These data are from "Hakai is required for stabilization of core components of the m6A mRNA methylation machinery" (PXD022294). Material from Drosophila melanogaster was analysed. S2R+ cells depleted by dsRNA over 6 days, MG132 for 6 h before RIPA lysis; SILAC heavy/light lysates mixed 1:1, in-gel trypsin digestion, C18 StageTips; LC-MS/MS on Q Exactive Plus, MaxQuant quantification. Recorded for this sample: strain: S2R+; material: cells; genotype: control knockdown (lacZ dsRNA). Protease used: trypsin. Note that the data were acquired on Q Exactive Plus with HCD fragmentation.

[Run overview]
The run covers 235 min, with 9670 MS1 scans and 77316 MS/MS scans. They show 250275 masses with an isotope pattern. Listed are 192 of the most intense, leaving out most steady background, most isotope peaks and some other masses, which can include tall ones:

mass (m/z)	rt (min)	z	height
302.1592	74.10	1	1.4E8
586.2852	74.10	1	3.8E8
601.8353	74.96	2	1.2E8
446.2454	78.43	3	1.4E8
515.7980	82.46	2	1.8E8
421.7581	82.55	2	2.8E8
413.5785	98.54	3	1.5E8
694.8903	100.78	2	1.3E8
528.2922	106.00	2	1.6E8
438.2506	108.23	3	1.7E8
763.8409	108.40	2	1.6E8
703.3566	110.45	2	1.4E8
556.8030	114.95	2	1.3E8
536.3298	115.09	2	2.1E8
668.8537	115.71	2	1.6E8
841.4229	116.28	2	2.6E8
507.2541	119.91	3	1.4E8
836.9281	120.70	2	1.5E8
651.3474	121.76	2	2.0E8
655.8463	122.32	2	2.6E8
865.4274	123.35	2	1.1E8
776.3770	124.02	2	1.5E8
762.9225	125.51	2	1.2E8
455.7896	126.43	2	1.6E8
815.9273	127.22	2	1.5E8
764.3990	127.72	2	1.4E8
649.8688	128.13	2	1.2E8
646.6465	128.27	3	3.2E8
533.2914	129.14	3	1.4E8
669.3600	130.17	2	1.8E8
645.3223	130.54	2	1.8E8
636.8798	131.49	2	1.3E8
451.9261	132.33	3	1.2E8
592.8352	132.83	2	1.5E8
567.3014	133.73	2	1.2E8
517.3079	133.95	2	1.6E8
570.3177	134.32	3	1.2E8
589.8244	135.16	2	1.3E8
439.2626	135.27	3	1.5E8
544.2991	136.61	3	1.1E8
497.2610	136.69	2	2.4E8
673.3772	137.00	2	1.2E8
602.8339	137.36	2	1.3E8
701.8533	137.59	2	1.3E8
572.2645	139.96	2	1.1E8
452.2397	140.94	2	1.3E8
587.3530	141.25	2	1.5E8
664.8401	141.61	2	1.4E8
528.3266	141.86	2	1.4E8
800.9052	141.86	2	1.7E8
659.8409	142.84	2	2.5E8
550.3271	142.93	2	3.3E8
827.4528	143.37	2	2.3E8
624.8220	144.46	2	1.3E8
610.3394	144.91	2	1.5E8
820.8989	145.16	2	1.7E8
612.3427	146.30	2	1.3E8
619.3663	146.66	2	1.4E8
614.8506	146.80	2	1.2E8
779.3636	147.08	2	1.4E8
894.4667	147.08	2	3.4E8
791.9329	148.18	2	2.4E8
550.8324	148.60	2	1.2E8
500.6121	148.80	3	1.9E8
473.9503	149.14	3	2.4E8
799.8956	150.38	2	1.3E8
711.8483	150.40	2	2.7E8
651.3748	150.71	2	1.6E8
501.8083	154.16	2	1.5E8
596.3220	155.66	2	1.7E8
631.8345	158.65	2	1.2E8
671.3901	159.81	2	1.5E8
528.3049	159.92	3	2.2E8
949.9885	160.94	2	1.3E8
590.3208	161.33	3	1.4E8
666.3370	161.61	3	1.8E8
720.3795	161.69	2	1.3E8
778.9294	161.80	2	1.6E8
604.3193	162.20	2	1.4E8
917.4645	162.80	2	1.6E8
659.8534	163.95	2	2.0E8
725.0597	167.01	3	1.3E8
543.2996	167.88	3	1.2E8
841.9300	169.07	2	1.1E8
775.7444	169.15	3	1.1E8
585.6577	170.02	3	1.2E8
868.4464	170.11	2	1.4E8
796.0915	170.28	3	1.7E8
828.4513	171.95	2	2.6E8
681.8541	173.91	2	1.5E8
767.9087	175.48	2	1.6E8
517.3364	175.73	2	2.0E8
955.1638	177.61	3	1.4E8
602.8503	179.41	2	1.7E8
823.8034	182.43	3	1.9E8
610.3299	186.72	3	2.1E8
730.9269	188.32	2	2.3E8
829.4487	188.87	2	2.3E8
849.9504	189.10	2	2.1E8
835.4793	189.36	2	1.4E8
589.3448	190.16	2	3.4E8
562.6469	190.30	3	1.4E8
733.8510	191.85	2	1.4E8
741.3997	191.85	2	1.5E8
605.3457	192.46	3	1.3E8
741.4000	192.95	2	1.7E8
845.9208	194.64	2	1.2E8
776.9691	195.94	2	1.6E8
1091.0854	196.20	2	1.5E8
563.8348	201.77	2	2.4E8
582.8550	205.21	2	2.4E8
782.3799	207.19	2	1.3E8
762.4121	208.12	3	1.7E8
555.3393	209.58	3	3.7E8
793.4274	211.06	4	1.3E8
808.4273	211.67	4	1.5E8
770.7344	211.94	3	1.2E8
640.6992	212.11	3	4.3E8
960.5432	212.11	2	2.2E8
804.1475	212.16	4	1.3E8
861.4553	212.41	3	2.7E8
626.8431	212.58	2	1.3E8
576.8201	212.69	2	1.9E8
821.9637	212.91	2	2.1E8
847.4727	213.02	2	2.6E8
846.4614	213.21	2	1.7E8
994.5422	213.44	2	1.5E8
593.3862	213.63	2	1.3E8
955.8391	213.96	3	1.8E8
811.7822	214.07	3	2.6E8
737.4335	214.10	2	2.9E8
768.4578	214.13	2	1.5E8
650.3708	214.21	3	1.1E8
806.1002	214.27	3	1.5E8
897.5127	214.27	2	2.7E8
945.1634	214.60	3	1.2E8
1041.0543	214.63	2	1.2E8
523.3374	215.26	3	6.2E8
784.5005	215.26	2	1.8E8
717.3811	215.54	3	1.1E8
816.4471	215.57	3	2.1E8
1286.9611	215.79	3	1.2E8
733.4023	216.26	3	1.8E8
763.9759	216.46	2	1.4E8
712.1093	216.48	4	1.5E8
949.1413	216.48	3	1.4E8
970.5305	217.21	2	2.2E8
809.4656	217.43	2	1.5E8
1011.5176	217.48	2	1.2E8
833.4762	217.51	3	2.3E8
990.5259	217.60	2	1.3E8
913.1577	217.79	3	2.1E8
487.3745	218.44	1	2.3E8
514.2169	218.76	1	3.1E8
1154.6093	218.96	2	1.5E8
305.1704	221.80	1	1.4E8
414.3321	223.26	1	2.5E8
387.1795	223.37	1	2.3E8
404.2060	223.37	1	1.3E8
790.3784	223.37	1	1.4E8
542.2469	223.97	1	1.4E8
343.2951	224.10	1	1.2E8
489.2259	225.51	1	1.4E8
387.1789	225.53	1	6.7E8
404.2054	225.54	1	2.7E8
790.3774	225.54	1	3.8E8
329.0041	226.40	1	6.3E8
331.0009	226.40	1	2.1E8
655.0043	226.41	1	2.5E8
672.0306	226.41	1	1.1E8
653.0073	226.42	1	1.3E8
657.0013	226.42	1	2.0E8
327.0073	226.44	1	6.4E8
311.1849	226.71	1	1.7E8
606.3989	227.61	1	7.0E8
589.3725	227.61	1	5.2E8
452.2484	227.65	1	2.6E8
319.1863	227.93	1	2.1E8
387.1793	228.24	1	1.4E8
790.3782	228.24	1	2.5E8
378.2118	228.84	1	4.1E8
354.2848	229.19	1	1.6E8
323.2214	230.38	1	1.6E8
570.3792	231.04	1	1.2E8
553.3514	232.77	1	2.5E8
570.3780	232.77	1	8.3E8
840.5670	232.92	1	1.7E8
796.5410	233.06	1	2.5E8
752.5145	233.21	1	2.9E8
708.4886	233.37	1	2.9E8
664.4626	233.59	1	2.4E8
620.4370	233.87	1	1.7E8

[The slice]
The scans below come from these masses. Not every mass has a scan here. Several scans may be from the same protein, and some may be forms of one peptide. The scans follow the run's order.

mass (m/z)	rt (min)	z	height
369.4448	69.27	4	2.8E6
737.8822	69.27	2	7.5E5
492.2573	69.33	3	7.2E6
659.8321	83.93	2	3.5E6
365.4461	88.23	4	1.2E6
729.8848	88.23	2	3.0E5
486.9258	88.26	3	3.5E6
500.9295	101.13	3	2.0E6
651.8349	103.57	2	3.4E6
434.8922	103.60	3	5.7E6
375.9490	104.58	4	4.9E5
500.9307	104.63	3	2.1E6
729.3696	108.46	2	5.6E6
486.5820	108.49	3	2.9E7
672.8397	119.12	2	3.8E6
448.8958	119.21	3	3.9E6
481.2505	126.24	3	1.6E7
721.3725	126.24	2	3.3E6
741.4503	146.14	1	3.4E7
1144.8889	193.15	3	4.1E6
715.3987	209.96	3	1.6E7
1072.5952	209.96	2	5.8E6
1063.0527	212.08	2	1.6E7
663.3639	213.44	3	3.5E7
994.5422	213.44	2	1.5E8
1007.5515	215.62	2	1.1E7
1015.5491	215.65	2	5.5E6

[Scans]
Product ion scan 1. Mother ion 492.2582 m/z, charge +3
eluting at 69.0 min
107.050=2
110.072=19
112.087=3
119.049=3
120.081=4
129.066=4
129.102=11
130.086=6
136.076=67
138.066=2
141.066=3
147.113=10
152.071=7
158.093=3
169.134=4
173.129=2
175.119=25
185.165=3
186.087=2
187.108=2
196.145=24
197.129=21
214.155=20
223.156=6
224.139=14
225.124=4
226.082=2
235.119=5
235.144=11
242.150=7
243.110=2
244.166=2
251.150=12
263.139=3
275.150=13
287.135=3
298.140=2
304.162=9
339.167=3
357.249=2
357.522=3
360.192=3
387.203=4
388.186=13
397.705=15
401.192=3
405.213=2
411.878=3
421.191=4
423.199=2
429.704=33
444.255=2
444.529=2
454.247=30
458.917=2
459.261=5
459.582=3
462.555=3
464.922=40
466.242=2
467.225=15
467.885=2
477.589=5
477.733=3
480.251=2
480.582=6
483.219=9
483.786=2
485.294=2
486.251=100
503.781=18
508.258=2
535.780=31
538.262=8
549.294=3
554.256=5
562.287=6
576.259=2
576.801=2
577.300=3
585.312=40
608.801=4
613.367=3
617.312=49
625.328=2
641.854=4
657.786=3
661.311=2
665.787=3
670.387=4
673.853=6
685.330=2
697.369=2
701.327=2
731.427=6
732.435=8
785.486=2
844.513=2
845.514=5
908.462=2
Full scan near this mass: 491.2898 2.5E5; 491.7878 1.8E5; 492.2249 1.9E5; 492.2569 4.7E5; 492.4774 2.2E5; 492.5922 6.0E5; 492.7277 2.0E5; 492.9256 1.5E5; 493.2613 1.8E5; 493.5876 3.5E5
Possible sequences: {"QLYVLGHDAM(ox)RR": "confident"}
From: E1 ubiquitin-activating enzyme (Uba1, Q8T0L3)
Peak labels:
486.25	y8++
136.08	imm Y
617.31	y10++
585.31	y10-CH4SO++
429.70	y7++
535.78	y9++
454.25	y8-CH4SO++
175.12	y1+
214.16	a2+
110.07	imm H
503.78	y9-CH4SO++
397.71	y7-CH4SO++
224.14	b2-H2O+
388.19	b3-NH3+
275.15	y4++
235.14	internal YV-CO
242.15	b2+
673.85	y11++
641.85	y11-CH4SO++
387.20	b3-H2O+
608.80	y10-NH3++
225.12	b2-NH3+
421.19	y7-NH3++
112.09	imm R-NH3
401.19	y6++
411.88	y10+++
477.73	y8-NH3++
158.09	y1-NH3+
357.52	y9+++
549.29	y4+
263.14	internal YV
423.20	internal LGHD
908.46	b8-H2O+
485.29	y4-CH4SO+
405.21	b3+

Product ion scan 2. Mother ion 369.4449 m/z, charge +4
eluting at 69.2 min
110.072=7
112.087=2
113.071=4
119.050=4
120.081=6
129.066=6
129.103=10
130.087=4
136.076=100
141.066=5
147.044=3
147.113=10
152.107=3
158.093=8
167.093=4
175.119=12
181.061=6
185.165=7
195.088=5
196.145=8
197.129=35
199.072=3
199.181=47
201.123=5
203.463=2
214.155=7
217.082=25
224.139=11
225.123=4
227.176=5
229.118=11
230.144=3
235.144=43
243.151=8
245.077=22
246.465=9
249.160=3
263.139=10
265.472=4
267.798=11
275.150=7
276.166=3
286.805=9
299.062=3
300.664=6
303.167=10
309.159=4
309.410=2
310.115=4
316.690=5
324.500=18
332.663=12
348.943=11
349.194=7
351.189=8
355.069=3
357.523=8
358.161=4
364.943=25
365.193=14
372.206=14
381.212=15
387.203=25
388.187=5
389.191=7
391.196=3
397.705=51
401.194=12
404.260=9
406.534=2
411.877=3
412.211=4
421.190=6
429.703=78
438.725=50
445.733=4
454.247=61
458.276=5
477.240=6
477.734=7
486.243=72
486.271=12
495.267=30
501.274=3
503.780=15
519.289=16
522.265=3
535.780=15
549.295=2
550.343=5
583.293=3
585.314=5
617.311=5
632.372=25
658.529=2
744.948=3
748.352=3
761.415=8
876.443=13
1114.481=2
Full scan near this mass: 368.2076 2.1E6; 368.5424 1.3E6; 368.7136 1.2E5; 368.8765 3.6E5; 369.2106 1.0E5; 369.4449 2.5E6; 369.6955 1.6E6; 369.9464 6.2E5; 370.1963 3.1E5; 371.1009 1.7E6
The same neutral mass as scan 1, in a different charge state and at about the same time. Recurring here: scan 1's y4++, y6++, y7++, y8++, y9++, y9+++, y10++ and y10+++.
Possible sequences: {"QLYVLGHDAM(ox)RR": "confident"}
From: E1 ubiquitin-activating enzyme (Uba1, Q8T0L3)
Peak labels:
136.08	imm Y
429.70	y7++
486.24	y8++
454.25	y8-CH4SO++
397.71	y7-CH4SO++
387.20	b3-H2O+
364.94	precursor-H2O++++
324.50	y8+++
535.78	y9++
503.78	y9-CH4SO++
365.19	precursor-H2O++++ iso1
332.66	y5++
401.19	y6++
175.12	y1+
486.27	b4-H2O+
224.14	b2-H2O+
267.80	y6+++
286.81	y7+++
357.52	y9+++
243.15	y4-CH4SO++
158.09	y1-NH3+
110.07	imm H
477.73	y8-NH3++
214.16	a2+
275.15	y4++
477.24	y8-H2O++
300.66	y5-CH4SO++
421.19	y7-NH3++
617.31	y10++
388.19	b3-NH3+
585.31	y10-CH4SO++
309.16	y10++++
310.12	internal GHD
225.12	b2-NH3+
412.21	y10+++ iso1
411.88	y10+++
112.09	imm R-NH3
549.30	y4+
309.41	y10++++ iso1

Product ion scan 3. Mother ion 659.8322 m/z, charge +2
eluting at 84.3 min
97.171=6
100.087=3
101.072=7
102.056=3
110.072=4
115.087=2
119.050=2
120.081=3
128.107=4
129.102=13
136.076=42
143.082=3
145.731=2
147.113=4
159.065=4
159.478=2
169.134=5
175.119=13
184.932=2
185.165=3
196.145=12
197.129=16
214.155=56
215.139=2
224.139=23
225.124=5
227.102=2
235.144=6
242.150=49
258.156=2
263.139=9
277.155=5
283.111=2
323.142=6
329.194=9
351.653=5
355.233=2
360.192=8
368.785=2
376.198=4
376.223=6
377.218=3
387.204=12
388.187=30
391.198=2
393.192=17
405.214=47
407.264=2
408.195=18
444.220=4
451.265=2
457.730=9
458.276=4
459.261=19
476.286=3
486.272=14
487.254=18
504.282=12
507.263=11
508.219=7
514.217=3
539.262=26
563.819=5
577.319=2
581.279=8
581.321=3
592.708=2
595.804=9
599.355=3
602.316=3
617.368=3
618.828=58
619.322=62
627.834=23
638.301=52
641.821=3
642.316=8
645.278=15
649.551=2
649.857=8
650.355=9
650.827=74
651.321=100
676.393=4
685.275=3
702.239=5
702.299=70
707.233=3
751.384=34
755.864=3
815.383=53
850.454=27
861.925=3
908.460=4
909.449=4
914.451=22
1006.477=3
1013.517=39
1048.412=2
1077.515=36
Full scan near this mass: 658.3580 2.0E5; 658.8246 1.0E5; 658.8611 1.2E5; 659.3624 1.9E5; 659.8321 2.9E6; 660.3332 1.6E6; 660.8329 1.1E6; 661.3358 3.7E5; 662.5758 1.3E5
Against scan 2, this peptide measures about 156.10 Da lighter. Recurring here: that scan's y1+. Moved by the same mass, divided by the ion's charge: that scan's y4+ to 393.19 (y3+ here), y6++ to 323.14 (y5++ here), y7++ to 351.65 (y6++ here), y8++ to 408.20 (y7++ here), y9++ to 457.73 (y8++ here).
Possible sequences: {"QLYVLGHDAM(ox)R": "confident"}
From: E1 ubiquitin-activating enzyme (Uba1, Q8T0L3)
Peak labels:
651.32	precursor-NH3++
650.83	precursor-H2O++
702.30	y6+
214.16	a2+
815.38	y7+
638.30	y6-CH4SO+
242.15	b2+
405.21	b3+
136.08	imm Y
1013.52	y9-CH4SO+
1077.52	y9+
751.38	y7-CH4SO+
388.19	b3-NH3+
850.45	y8-CH4SO+
539.26	y9++
224.14	b2-H2O+
627.83	precursor-CH4SO++
914.45	y8+
487.25	b4-NH3+
408.20	y7++
393.19	y3+
645.28	y5+
486.27	b4-H2O+
175.12	y1+
387.20	b3-H2O+
504.28	b4+
507.26	y9-CH4SO++
263.14	internal YV
595.80	y10++
457.73	y8++
329.19	y3-CH4SO+
581.28	y5-CH4SO+
508.22	y4+
101.07	a1+
235.14	internal YV-CO
323.14	y5++
376.22	internal LYV
225.12	b2-NH3+
277.16	internal LY
351.65	y6++
908.46	b8-H2O+
376.20	y7-CH4SO++
909.45	b8-NH3+
444.22	y4-CH4SO+
110.07	imm H
476.29	a4+
377.22	a3+
617.37	b5+
685.28	y6-NH3+
599.36	b5-H2O+
258.16	y2-CH4SO+

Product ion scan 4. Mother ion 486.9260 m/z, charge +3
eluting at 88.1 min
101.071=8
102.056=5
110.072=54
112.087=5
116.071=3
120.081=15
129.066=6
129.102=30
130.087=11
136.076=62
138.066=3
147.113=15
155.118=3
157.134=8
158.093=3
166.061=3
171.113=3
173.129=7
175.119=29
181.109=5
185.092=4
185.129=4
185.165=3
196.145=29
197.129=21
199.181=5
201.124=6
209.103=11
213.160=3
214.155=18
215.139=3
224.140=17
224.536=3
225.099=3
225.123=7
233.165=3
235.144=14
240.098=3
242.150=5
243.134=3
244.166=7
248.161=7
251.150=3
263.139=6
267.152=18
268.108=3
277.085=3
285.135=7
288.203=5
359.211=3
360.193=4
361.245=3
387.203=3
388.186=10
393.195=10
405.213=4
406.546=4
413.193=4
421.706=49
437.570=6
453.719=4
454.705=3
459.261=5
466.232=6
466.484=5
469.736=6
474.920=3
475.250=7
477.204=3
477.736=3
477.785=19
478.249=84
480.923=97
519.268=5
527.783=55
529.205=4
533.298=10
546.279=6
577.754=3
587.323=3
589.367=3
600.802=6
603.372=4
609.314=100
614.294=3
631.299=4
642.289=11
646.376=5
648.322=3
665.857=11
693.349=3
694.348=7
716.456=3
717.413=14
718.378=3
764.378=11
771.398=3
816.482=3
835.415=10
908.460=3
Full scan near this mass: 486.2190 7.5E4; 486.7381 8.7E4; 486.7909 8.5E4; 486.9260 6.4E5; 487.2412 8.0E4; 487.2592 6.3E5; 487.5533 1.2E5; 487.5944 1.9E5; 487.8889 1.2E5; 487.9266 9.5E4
Against scan 2, the neutral mass is about 15.99 Da lighter. Recurring here: scan 2's y1+. Shifted by that mass, divided by the ion's charge: that scan's y4+ to 533.30, y4++ to 267.15, y6++ to 393.20, y7++ to 421.71, y8++ to 478.25.
Possible sequences: {"QLYVLGHDAMRR": "confident"}
From: E1 ubiquitin-activating enzyme (Uba1, Q8T0L3)
Peak labels:
609.31	y10++
480.92	precursor-H2O+++
478.25	y8++
136.08	imm Y
527.78	y9++
110.07	imm H
421.71	y7++
175.12	y1+
214.16	a2+
267.15	y4++
224.14	b2-H2O+
235.14	internal YV-CO
665.86	y11++
393.20	y6++
388.19	b3-NH3+
533.30	y4+
101.07	a1+
225.12	b2-NH3+
600.80	y10-NH3++
263.14	internal YV
469.74	y8-NH3++
242.15	b2+
112.09	imm R-NH3
519.27	y9-NH3++
405.21	b3+
406.55	y10+++
413.19	y7-NH3++
631.30	y5-NH3+
171.11	internal LG
158.09	y1-NH3+
185.17	internal VL-CO
387.20	b3-H2O+
908.46	b8-H2O+
213.16	internal VL
648.32	y5+

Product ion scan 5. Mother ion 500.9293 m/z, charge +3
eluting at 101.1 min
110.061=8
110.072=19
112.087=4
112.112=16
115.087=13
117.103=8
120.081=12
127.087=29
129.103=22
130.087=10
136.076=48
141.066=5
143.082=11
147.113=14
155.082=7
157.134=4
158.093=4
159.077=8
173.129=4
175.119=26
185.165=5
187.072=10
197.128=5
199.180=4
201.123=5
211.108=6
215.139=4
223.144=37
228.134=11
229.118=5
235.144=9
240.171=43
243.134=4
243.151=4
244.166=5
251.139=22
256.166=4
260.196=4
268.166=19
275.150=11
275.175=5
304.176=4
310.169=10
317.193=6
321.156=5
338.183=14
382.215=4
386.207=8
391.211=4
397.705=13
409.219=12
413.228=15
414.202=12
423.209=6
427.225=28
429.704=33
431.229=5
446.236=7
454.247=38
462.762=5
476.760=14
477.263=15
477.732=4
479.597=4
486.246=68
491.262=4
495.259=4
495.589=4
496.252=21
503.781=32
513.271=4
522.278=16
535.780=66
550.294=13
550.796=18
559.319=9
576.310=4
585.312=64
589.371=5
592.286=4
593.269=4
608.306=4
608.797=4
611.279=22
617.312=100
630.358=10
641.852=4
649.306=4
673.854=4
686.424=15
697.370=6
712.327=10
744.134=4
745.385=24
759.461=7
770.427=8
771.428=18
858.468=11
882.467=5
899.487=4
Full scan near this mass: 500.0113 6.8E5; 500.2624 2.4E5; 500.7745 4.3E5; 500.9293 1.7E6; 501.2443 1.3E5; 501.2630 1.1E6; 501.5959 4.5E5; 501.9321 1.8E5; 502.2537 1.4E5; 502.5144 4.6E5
Against scan 1, this peptide measures about 26.01 Da heavier. The peaks in common include that scan's y1+, y4++, y7++, y8++, y9++, y10++ and y11++. Shifted by that mass: that scan's b2+ to 268.17, b3+ to 431.23.
Possible sequences: {"(+26)-QLYVLGHDAM(ox)RR": "leaning"}
From: E1 ubiquitin-activating enzyme (Uba1, Q8T0L3), if the peptide is right
Peak labels:
617.31	y10++
486.25	y8++
535.78	y9++
585.31	y10-CH4SO++
136.08	imm Y
240.17	a2+
454.25	y8-CH4SO++
429.70	y7++
503.78	y9-CH4SO++
127.09	a1+
175.12	y1+
251.14	b2-NH3+
268.17	b2+
110.07	imm H
397.71	y7-CH4SO++
414.20	b3-NH3+
275.15	y4++
155.08	b1+
431.23	b3+
641.85	y11-CH4SO++
608.31	y10-H2O++
112.09	imm R-NH3
495.26	precursor-NH3+++
513.27	b4-NH3+
477.73	y8-NH3++
673.85	y11++
479.60	precursor-CH4SO+++
158.09	y1-NH3+
608.80	y10-NH3++
243.15	y4-CH4SO++

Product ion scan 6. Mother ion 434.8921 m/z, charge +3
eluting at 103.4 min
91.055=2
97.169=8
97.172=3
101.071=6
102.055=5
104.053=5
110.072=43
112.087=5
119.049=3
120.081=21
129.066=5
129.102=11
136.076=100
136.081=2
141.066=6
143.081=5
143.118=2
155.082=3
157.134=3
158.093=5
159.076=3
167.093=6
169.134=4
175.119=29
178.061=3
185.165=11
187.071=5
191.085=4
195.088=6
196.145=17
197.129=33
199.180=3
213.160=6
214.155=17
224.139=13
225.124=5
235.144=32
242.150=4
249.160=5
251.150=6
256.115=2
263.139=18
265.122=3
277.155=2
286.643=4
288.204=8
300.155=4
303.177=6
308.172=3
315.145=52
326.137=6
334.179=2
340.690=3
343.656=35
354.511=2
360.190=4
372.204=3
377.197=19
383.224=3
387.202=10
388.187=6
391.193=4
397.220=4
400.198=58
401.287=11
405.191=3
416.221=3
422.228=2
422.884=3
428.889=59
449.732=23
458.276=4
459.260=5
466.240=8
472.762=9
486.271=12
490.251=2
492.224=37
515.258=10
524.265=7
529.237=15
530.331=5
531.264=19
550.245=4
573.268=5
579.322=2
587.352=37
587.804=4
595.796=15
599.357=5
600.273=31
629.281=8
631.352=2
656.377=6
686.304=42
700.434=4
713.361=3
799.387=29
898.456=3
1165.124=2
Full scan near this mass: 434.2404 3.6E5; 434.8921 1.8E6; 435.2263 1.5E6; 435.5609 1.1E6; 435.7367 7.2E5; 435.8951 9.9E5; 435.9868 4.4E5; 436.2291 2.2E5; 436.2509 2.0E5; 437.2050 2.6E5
Against scan 3, this peptide measures about 16.00 Da lighter. The peaks in common include scan 3's b2+ and y1+. Moved by the same mass, divided by the ion's charge: that scan's y3+ to 377.20, y4+ to 492.22, y5+ to 629.28, y5++ to 315.15, y6+ to 686.30.
Possible sequences: {"QLYVLGHDAMR": "confident"}
From: E1 ubiquitin-activating enzyme (Uba1, Q8T0L3)
Peak labels:
136.08	imm Y
428.89	precursor-H2O+++
400.20	y7++
315.15	y5++
110.07	imm H
686.30	y6+
492.22	y4+
343.66	y6++
235.14	internal YV-CO
175.12	y1+
799.39	y7+
449.73	y8++
377.20	y3+
531.26	y9++
263.14	internal YV
214.16	a2+
224.14	b2-H2O+
486.27	b4-H2O+
185.17	internal VL-CO
387.20	b3-H2O+
629.28	y5+
101.07	a1+
195.09	internal GH
167.09	internal GH-CO
388.19	b3-NH3+
213.16	internal VL
656.38	b6-H2O+
225.12	b2-NH3+
187.07	internal DA
104.05	imm M
112.09	imm R-NH3
158.09	y1-NH3+
249.16	internal LY-CO
599.36	b5-H2O+
587.80	y10++
300.16	y8+++
397.22	b7-H2O++
242.15	b2+
391.19	y7-H2O++
159.08	internal DA-CO
308.17	internal LGH
898.46	y8+
354.51	y9+++
490.25	b9-H2O++
277.16	internal LY

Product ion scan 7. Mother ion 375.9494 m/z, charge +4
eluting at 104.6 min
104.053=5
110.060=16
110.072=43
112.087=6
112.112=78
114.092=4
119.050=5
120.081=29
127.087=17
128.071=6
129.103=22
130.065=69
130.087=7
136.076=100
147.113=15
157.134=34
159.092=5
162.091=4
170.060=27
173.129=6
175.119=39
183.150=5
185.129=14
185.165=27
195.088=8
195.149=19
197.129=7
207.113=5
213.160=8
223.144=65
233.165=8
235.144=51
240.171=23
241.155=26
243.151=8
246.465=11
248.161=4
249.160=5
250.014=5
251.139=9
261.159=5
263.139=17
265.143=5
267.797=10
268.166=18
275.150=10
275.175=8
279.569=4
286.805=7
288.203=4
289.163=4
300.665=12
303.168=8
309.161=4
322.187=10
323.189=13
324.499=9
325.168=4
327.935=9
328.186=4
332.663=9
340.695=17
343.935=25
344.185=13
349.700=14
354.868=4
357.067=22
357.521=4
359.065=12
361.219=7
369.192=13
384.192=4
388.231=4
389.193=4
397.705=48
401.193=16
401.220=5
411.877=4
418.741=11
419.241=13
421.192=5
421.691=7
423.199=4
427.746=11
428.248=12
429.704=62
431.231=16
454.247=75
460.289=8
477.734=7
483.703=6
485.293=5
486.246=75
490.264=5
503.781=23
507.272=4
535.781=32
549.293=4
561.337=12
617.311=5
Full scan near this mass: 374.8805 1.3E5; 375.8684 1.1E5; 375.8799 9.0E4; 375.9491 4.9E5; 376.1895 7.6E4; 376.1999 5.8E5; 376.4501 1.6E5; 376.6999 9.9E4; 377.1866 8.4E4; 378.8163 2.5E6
Compared with scan 1, this peptide measures about 26.02 Da heavier. Recurring here: scan 1's y4++, y6++, y7++, y8++, y9++, y9+++, y10++ and y10+++. Moved by the same mass: scan 1's b2+ to 268.17, b3+ to 431.23.
Possible sequences: {"(+26)-QLYVLGHDAM(ox)RR": "fairly confident"}
From: E1 ubiquitin-activating enzyme (Uba1, Q8T0L3)
Peak labels:
136.08	imm Y
454.25	y8-CH4SO++
486.25	y8++
429.70	y7++
397.71	y7-CH4SO++
110.07	imm H
175.12	y1+
535.78	y9++
240.17	a2+
503.78	y9-CH4SO++
268.17	b2+
127.09	a1+
431.23	b3+
401.19	y6++
369.19	y6-CH4SO++
300.67	y5-CH4SO++
267.80	y6+++
275.15	y4++
332.66	y5++
324.50	y8+++
251.14	b2-NH3+
243.15	y4-CH4SO++
286.81	y7+++
477.73	y8-NH3++
112.09	imm R-NH3
485.29	y4-CH4SO+
421.19	y7-NH3++
617.31	y10++
104.05	imm M
423.20	internal LGHD
411.88	y10+++
309.16	y10++++
549.29	y4+
357.52	y9+++

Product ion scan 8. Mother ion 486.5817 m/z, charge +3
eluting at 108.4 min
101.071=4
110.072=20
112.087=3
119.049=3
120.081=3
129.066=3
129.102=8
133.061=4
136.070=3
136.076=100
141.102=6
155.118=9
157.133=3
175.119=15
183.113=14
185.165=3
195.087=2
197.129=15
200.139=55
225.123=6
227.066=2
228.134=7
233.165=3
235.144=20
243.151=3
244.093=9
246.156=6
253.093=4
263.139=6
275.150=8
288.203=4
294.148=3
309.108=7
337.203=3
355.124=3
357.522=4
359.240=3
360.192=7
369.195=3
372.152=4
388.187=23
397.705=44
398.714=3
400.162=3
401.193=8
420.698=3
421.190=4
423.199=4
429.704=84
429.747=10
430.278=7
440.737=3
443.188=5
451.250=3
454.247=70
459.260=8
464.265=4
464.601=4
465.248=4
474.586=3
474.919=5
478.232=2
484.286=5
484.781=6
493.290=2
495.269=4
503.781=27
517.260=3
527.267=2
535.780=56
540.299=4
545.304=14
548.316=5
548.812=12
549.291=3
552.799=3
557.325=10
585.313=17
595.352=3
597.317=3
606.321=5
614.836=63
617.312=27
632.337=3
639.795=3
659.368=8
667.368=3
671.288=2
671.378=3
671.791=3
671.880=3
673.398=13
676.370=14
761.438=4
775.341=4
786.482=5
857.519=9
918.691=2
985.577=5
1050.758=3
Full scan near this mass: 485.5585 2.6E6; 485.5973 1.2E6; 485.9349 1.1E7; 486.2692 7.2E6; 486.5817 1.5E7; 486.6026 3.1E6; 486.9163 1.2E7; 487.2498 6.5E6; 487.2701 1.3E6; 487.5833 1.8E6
Compared with scan 2, the neutral mass is about 17.03 Da lighter. The peaks in common include that scan's y1+, y4+, y4++, y6++, y7++, y9++, y9+++ and y10++.
Possible sequences: {"(pyro)-QLYVLGHDAM(ox)RR": "fairly confident"}
From: E1 ubiquitin-activating enzyme (Uba1, Q8T0L3)
Peak labels:
136.08	imm Y
429.70	y7++
535.78	y9++
397.71	y7-CH4SO++
617.31	y10++
503.78	y9-CH4SO++
388.19	b3+
110.07	imm H
585.31	y10-CH4SO++
197.13	a2+
175.12	y1+
275.15	y4++
401.19	y6++
360.19	a3+
225.12	b2+
423.20	internal LGHD
101.07	imm Q
465.25	precursor-CH4SO+++
421.19	y7-NH3++
357.52	y9+++
420.70	y7-H2O++
369.20	y6-CH4SO++
112.09	imm R-NH3
243.15	y4-CH4SO++
549.29	y4+
527.27	y9-NH3++
Probable co-eluting peptide: NIDQQAIKDAIAR (3+), giving b2+ 228.13, y2+ 246.16, y3+ 359.24, y4+ 430.28, y5+ 545.30, y6+ 673.40, y7+ 786.48, y8+ 857.52, y9+ 985.58

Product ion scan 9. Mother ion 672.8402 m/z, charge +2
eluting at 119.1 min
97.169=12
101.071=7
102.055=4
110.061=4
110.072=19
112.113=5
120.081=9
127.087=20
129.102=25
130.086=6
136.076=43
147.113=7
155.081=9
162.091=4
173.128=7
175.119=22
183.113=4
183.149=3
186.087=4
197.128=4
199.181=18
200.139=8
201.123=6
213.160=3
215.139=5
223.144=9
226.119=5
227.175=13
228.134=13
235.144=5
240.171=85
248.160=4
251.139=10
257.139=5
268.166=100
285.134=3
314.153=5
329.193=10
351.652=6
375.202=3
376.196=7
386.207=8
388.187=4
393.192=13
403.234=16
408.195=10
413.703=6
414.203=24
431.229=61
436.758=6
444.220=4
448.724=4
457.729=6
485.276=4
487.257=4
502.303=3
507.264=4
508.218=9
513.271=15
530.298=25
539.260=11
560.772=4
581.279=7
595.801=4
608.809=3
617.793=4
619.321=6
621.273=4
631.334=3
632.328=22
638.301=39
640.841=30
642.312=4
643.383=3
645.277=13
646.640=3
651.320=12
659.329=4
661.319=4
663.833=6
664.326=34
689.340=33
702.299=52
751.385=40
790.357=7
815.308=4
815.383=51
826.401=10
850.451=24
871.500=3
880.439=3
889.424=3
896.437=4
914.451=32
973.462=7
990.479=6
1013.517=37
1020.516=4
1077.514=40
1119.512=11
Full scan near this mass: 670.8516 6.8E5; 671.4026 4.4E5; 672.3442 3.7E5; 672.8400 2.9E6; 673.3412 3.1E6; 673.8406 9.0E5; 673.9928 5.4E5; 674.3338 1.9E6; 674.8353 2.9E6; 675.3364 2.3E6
Relative to scan 3, the neutral mass is about 26.02 Da heavier. Recurring here: scan 3's y6++, y7+, y7++, y8+, y8++, y9+, y9++ and y10++. Moved by the same mass: that scan's b2+ to 268.17, b3+ to 431.23, b4+ to 530.30, b5+ to 643.38.
Possible sequences: {"(+26)-QLYVLGHDAM(ox)R": "fairly confident"}
From: E1 ubiquitin-activating enzyme (Uba1, Q8T0L3)
Peak labels:
268.17	b2+
240.17	a2+
431.23	b3+
702.30	y6+
815.38	y7+
136.08	imm Y
751.39	y7-CH4SO+
1077.51	y9+
638.30	y6-CH4SO+
1013.52	y9-CH4SO+
664.33	precursor-NH3++
914.45	y8+
640.84	precursor-CH4SO++
530.30	b4+
850.45	y8-CH4SO+
414.20	b3-NH3+
175.12	y1+
127.09	a1+
110.07	imm H
403.23	a3+
513.27	b4-NH3+
393.19	y3+
645.28	y5+
539.26	y9++
408.20	y7++
329.19	y3-CH4SO+
251.14	b2-NH3+
155.08	b1+
508.22	y4+
581.28	y5-CH4SO+
376.20	y7-CH4SO++
101.07	imm Q
457.73	y8++
663.83	precursor-H2O++
351.65	y6++
896.44	y8-H2O+
507.26	y9-CH4SO++
444.22	y4-CH4SO+
448.72	y8-H2O++
595.80	y10++
643.38	b5+
502.30	a4+
213.16	internal VL

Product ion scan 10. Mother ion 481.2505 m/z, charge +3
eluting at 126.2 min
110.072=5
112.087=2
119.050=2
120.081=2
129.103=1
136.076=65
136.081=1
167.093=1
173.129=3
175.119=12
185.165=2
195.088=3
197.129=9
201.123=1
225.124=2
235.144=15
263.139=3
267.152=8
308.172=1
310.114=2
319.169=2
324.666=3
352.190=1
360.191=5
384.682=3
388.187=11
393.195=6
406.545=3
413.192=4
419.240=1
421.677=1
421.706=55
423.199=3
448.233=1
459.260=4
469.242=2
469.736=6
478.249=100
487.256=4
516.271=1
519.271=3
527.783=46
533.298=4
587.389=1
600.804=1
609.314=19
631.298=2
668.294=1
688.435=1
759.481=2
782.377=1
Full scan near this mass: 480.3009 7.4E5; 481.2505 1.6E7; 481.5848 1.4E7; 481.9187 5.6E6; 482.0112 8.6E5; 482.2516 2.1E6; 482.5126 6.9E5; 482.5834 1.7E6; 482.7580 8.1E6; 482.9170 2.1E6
Relative to scan 8, the neutral mass is about 15.99 Da lighter. The peaks in common include scan 8's b2+, b3+ and y1+. Moved by the same mass, divided by the ion's charge: that scan's y4+ to 533.30, y4++ to 267.15, y6++ to 393.20, y7++ to 421.71, y9++ to 527.78.
Possible sequences: {"(pyro)-QLYVLGHDAMRR": "confident"}
From: E1 ubiquitin-activating enzyme (Uba1, Q8T0L3)
Peak labels:
478.25	y8++
136.08	imm Y
421.71	y7++
527.78	y9++
609.31	y10++
235.14	internal YV-CO
175.12	y1+
388.19	b3+
197.13	a2+
267.15	y4++
469.74	y8-NH3++
393.20	y6++
110.07	imm H
360.19	a3+
413.19	y7-NH3++
533.30	y4+
459.26	a4+
487.26	b4+
384.68	y6-NH3++
519.27	y9-NH3++
195.09	internal GH
423.20	internal LGHD
324.67	y5++
263.14	internal YV
406.55	y10+++
469.24	b4-H2O+
310.11	internal GHD
631.30	y5-NH3+
112.09	imm R-NH3
225.12	b2+
352.19	y9+++
308.17	internal LGH
600.80	y10-NH3++
167.09	internal GH-CO
516.27	y4-NH3+

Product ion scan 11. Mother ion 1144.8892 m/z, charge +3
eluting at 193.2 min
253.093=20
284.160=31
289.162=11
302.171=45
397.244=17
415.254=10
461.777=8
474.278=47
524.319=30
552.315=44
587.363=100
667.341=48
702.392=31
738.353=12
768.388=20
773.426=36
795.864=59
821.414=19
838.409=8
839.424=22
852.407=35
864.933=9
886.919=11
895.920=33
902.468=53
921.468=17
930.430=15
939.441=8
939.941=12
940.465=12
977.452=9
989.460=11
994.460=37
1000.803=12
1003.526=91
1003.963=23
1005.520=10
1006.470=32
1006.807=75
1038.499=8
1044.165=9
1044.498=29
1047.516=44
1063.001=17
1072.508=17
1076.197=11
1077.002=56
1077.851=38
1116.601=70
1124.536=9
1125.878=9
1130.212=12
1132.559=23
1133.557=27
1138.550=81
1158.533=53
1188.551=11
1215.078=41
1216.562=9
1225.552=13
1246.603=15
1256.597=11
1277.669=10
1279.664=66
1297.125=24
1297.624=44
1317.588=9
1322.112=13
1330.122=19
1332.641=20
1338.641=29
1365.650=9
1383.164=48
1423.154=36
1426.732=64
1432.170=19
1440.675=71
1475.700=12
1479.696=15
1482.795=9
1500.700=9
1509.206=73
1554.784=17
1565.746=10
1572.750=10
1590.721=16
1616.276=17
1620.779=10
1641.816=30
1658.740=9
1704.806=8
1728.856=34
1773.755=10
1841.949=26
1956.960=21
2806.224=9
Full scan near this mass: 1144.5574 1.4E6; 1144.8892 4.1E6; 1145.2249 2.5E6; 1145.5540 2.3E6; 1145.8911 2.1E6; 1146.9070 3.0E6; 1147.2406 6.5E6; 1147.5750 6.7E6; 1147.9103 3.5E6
Possible sequences: {"SITLHDTATC(nem)GLHDLSSQFYLTEADIGKNR via the M+1 peak": "confident"}
From: E1 ubiquitin-activating enzyme (Uba1, Q8T0L3)
Peak labels:
587.36	y5+
1003.53	y9+
1138.55	precursor-H2O+++
1509.21	y26++
1440.68	y25++
1116.60	y10+
1279.66	y11+
1426.73	y12+
795.86	b14++
1077.00	b19++
902.47	y8+
1158.53	b20++
667.34	b6+
1383.16	y24++
474.28	y4+
302.17	b3+
552.32	b5+
1297.62	y22++ iso1
1047.52	y18++
1215.08	b21++
1077.85	y28+++
994.46	b18-H2O++
773.43	y7+
1423.15	b25++
852.41	b15++
1728.86	y15+
895.92	b16++
284.16	b3-H2O+
702.39	y6+
1641.82	y14+
524.32	a5+
1338.64	b12+
1044.50	y27+++ iso1
1841.95	y16+
1297.13	y22++
1132.56	y20++
839.42	b8+
1956.96	y17+
1332.64	y23++
253.09	internal HD
768.39	b7+
1330.12	b23++
821.41	y14++
1432.17	y25-NH3++
397.24	b4-H2O+
921.47	y16++
1616.28	y28++
1554.78	y13+
1590.72	b14+
1479.70	b26++
930.43	b17-H2O++
1246.60	y21++
1225.55	b11+
738.35	b13++
1475.70	b13+
939.94	b17++ iso1
940.47	b9+
886.92	b16-H2O++
289.16	y2+
1256.60	b22-H2O++
1565.75	y27++
415.25	b4+
864.93	y15++
1500.70	y26-NH3++
1365.65	b24++
1044.17	y27+++
939.44	b17++

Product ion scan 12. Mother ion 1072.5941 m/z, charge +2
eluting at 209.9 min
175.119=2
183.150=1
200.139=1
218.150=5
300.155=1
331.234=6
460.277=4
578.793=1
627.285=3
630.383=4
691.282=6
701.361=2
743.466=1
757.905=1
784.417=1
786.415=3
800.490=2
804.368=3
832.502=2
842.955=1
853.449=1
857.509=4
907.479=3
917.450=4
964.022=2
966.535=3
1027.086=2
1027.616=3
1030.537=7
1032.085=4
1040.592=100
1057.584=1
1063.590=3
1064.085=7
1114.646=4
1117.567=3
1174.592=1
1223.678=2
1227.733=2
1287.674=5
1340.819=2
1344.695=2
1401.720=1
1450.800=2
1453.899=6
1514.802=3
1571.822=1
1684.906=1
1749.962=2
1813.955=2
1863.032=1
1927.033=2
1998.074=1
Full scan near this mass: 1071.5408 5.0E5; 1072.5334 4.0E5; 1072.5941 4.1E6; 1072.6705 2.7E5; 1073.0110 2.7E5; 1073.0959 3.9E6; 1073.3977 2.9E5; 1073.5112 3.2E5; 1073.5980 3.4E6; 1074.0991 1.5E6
Possible sequences: {"RM(ox)ANSDILLSGLGGLGLEIAK": "confident"}
From: E1 ubiquitin-activating enzyme (Uba1, Q8T0L3)
Peak labels:
1040.59	precursor-CH4SO++
1064.09	precursor-NH3++
1030.54	b9+
691.28	b6+
331.23	y3+
1453.90	y15+
218.15	y2+
1287.67	b12+
630.38	y6+
1114.65	y12+
460.28	y4+
857.51	y9+
917.45	b8+
627.29	b6-CH4SO+
1063.59	precursor-H2O++
1117.57	b10+
786.42	b16++
1027.62	y11+
907.48	b18++
966.54	b9-CH4SO+
804.37	b7+
1514.80	b15+
1813.96	b18+
1227.73	y13+
964.02	b19++
701.36	b14++
800.49	y8+
1450.80	b15-CH4SO+
1340.82	y14+
1344.70	b13+
1749.96	b18-CH4SO+
1223.68	b12-CH4SO+
1927.03	b19+
853.45	b8-CH4SO+
1684.91	b17+
1863.03	b19-CH4SO+
757.91	b15++
743.47	y7+
1401.72	b14+
200.14	y2-H2O+
1174.59	b11+
300.16	internal GLE
1998.07	b20+
578.79	b11-H2O++
842.96	b17++
1571.82	b16+

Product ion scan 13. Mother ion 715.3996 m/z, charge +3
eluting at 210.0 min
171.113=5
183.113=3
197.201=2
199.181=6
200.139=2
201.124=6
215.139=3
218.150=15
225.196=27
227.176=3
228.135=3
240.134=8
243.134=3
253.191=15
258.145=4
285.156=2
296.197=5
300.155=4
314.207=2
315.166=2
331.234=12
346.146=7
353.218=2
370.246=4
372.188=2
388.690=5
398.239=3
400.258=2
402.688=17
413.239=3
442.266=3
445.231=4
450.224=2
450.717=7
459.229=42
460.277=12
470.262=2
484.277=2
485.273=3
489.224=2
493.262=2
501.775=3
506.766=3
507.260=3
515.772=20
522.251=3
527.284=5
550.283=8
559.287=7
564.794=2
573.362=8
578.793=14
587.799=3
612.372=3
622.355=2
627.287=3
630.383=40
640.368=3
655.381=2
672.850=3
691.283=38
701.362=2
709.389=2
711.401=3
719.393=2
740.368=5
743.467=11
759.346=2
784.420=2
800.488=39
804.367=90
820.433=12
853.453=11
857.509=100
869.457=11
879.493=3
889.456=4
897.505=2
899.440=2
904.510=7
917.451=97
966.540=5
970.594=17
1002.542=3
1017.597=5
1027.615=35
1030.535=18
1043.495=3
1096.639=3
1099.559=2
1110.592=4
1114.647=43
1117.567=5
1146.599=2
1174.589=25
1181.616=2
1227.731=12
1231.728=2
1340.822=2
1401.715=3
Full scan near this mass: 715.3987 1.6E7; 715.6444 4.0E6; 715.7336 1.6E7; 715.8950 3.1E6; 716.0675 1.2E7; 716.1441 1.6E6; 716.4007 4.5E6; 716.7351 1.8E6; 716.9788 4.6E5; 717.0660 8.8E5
Same neutral mass as scan 12, in a different charge state and at about the same time. The peaks in common include that scan's y6+, y7+, y8+, y9+, y11+, y12+, y13+ and y14+.
Possible sequences: {"RM(ox)ANSDILLSGLGGLGLEIAK": "confident"}
From: E1 ubiquitin-activating enzyme (Uba1, Q8T0L3)
Peak labels:
857.51	y9+
917.45	b8+
804.37	b7+
1114.65	y12+
459.23	b8++
630.38	y6+
800.49	y8+
691.28	b6+
1027.62	y11+
1174.59	b11+
515.77	b9++
1030.54	b9+
402.69	b7++
970.59	y10+
218.15	y2+
578.79	b11-H2O++
460.28	y4+
331.23	y3+
1227.73	y13+
853.45	b8-CH4SO+
743.47	y7+
573.36	y5+
550.28	b10-H2O++
240.13	internal LSG-H2O
559.29	b10++
346.15	b6++
450.72	b8-NH3++
201.12	y2-NH3+
199.18	internal IL-CO
171.11	internal GL
966.54	b9-CH4SO+
740.37	b7-CH4SO+
1117.57	b10+
258.15	internal LSG
1110.59	b11-CH4SO+
300.16	internal GLE
889.46	a8+
227.18	internal IL
587.80	b11++
413.24	internal LGLE
1002.54	a9+
627.29	b6-CH4SO+
507.26	b9-NH3++
228.14	internal GLG
1401.72	b14+
672.85	b13++
1096.64	y12-H2O+
442.27	y4-H2O+
612.37	y6-H2O+
243.13	internal LE
506.77	b9-H2O++
215.14	internal LE-CO
1146.60	a11+
285.16	internal GLGG
315.17	internal SGLG
489.22	b4+
709.39	precursor-H2O+++
314.21	y3-NH3+
899.44	b8-H2O+
701.36	b14++
1099.56	b10-H2O+
1340.82	y14+
200.14	y2-H2O+
450.22	b8-H2O++

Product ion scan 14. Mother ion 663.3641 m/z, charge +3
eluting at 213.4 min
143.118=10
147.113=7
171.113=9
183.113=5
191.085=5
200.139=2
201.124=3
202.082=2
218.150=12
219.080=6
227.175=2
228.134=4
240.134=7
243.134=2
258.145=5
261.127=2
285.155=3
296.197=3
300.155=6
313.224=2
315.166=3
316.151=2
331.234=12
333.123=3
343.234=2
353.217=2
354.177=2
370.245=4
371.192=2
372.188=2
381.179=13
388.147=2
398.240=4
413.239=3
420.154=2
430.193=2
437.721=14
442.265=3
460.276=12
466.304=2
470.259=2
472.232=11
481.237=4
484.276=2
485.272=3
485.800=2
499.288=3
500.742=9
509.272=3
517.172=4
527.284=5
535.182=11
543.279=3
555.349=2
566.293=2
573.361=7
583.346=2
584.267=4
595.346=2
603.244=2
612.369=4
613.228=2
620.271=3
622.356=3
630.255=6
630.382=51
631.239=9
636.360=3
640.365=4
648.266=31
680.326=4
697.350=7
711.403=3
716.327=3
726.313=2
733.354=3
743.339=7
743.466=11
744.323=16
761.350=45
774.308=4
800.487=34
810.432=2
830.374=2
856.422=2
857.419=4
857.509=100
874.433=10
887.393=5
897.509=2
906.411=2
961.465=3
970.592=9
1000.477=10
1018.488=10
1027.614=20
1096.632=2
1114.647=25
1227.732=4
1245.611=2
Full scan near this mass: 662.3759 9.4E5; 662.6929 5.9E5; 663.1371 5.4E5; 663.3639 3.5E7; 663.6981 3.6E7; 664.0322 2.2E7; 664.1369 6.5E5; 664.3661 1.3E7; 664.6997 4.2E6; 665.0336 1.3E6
Compared with scan 12, the neutral mass is about 156.10 Da lighter. The peaks in common include scan 12's y4+, y6+, y7+, y8+, y9+, y11+, y12+ and y13+. Shifted by that mass: scan 12's b6+ to 535.18 (b5+ here), b7+ to 648.27 (b6+ here), b8+ to 761.35 (b7+ here), b9+ to 874.43 (b8+ here), b10+ to 961.47 (b9+ here).
Possible sequences: {"M(ox)ANSDILLSGLGGLGLEIAK": "confident"}
From: E1 ubiquitin-activating enzyme (Uba1, Q8T0L3)
Peak labels:
857.51	y9+
630.38	y6+
761.35	b7+
800.49	y8+
648.27	b6+
1114.65	y12+
1027.61	y11+
744.32	b7-NH3+
218.15	y2+
460.28	y4+
331.23	y3+
535.18	b5+
743.47	y7+
1000.48	b10-H2O+
143.12	internal GL-CO
874.43	b8+
1018.49	b10+
631.24	b6-NH3+
171.11	internal GL
970.59	y10+
743.34	b7-H2O+
573.36	y5+
240.13	internal LSG-H2O
697.35	b7-CH4SO+
147.11	y1+
219.08	b2+
300.16	internal GLE
630.26	b6-H2O+
258.15	internal LSG
191.09	a2+
228.13	internal GLG
612.37	y6-H2O+
1227.73	y13+
584.27	b6-CH4SO+
517.17	b5-H2O+
733.35	a7+
620.27	a6+
285.16	internal GLGG
333.12	b3+
315.17	internal SGLG
442.27	y4-H2O+
201.12	y2-NH3+
961.47	b9+
413.24	internal LGLE
200.14	y2-H2O+
856.42	b8-H2O+
227.18	internal IL
1245.61	b13+
316.15	internal SDI
430.19	internal NSDI
420.15	b4+
202.08	internal NS
388.15	internal ANSD
313.22	y3-H2O+
810.43	b8-CH4SO+
555.35	y5-H2O+
243.13	internal LE
1096.63	y12-H2O+
485.80	y10++

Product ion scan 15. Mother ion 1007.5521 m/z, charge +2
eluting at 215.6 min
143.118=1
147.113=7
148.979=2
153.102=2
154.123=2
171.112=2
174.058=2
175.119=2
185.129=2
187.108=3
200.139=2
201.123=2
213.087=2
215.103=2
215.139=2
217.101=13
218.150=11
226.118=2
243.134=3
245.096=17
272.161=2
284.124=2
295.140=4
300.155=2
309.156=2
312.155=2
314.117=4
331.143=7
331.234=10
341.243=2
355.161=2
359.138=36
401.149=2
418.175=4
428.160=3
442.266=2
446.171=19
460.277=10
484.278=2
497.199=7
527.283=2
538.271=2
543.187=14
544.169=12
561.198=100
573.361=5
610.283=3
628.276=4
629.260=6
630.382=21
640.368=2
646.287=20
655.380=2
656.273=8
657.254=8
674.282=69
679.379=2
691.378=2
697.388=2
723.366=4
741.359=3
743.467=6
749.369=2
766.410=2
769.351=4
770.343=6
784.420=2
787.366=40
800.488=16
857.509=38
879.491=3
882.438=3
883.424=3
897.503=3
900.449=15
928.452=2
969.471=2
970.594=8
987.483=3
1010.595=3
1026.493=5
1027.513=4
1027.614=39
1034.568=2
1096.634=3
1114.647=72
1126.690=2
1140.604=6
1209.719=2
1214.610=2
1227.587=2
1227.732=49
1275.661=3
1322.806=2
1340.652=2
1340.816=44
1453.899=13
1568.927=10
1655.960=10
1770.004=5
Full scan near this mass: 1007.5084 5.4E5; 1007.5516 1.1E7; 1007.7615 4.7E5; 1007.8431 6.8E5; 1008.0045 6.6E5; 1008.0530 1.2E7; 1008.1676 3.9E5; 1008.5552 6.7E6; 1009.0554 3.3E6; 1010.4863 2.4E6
Possible sequences: {"(ac)-MANSDILLSGLGGLGLEIAK": "tentative"}
From: E1 ubiquitin-activating enzyme (Uba1, Q8T0L3), if the peptide is right
Peak labels:
561.20	b5+
1114.65	y12+
674.28	b6+
1227.73	y13+
1340.82	y14+
787.37	b7+
1027.61	y11+
857.51	y9+
359.14	b3+
630.38	y6+
646.29	a6+
446.17	b4+
245.10	b2+
800.49	y8+
900.45	b8+
543.19	b5-H2O+
217.10	a2+
1453.90	y15+
544.17	b5-NH3+
218.15	y2+
1655.96	y17+
460.28	y4+
331.23	y3+
1568.93	y16+
970.59	y10+
657.25	b6-NH3+
656.27	b6-H2O+
147.11	y1+
331.14	a3+
770.34	b7-NH3+
743.47	y7+
1770.00	y18+
573.36	y5+
1026.49	b10-H2O+
769.35	b7-H2O+
418.18	a4+
428.16	b4-H2O+
1010.60	y11-NH3+
883.42	b8-NH3+
1096.63	y12-H2O+
987.48	b9+
882.44	b8-H2O+
243.13	internal LE
1322.81	y14-H2O+
215.14	internal LE-CO
201.12	y2-NH3+
969.47	b9-H2O+
185.13	internal IA
174.06	b1+
200.14	y2-H2O+
300.16	internal GLE
1209.72	y13-H2O+
171.11	internal GL
442.27	y4-H2O+
1214.61	b12+
143.12	internal GL-CO

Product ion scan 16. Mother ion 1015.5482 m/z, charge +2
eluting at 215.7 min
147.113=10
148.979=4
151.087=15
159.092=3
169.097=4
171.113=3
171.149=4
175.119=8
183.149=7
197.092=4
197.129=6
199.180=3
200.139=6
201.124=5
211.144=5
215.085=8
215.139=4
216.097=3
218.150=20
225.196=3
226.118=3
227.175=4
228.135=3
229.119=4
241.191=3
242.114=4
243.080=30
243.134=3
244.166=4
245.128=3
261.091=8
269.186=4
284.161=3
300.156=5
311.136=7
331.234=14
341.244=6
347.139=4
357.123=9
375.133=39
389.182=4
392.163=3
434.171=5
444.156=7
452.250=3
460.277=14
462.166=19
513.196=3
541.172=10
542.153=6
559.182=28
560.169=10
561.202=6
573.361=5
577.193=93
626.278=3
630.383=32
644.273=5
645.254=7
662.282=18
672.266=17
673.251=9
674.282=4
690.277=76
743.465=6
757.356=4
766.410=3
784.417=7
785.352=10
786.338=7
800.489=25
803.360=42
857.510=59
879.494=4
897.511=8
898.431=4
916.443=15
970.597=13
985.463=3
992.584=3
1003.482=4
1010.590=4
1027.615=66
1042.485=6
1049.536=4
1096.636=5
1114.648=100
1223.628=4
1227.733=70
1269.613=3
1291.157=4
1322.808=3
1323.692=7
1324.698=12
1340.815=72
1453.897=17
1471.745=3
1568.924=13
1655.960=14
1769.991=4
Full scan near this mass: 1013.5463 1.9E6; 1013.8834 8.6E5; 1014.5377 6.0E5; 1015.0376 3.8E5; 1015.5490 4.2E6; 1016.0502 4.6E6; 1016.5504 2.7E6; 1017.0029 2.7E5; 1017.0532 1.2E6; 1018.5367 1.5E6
Possible sequences: unassigned

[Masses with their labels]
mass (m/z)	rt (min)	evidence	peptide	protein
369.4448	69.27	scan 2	QLYVLGHDAM(ox)RR	Uba1
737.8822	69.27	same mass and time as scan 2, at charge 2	QLYVLGHDAM(ox)RR	Uba1
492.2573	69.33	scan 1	QLYVLGHDAM(ox)RR	Uba1
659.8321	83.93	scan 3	QLYVLGHDAM(ox)R	Uba1
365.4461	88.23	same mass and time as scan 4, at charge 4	QLYVLGHDAMRR	Uba1
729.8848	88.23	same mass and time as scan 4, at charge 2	QLYVLGHDAMRR	Uba1
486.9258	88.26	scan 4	QLYVLGHDAMRR	Uba1
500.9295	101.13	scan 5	(+26)-QLYVLGHDAM(ox)RR (uncertain)	Uba1, if the peptide is right
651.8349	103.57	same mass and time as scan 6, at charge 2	QLYVLGHDAMR	Uba1
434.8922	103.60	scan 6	QLYVLGHDAMR	Uba1
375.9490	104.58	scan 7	(+26)-QLYVLGHDAM(ox)RR	Uba1
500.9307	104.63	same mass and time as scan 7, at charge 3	(+26)-QLYVLGHDAM(ox)RR	Uba1
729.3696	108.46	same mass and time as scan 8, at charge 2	(pyro)-QLYVLGHDAM(ox)RR	Uba1
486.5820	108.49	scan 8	(pyro)-QLYVLGHDAM(ox)RR	Uba1
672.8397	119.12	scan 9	(+26)-QLYVLGHDAM(ox)R	Uba1
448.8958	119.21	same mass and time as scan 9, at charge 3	(+26)-QLYVLGHDAM(ox)R	Uba1
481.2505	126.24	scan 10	(pyro)-QLYVLGHDAMRR	Uba1
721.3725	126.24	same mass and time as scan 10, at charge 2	(pyro)-QLYVLGHDAMRR	Uba1
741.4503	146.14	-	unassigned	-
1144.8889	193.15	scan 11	SITLHDTATC(nem)GLHDLSSQFYLTEADIGKNR via the M+1 peak	Uba1
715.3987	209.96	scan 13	RM(ox)ANSDILLSGLGGLGLEIAK	Uba1
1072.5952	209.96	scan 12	RM(ox)ANSDILLSGLGGLGLEIAK	Uba1
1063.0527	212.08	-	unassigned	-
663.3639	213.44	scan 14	M(ox)ANSDILLSGLGGLGLEIAK	Uba1
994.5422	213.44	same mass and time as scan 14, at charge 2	M(ox)ANSDILLSGLGGLGLEIAK	Uba1
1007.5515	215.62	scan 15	(ac)-MANSDILLSGLGGLGLEIAK (only a guess)	Uba1, if the peptide is right
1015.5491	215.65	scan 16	unassigned	-

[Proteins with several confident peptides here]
- Scans 1, 2, 3, 4, 6, 7, 8, 9, 10, 11, 12, 13 and 14: 5 peptides of E1 ubiquitin-activating enzyme (Uba1, Q8T0L3). These scans cover residues 203-234 and 243-272 of its 1191 residues. Scans 5 and 15 may belong here too.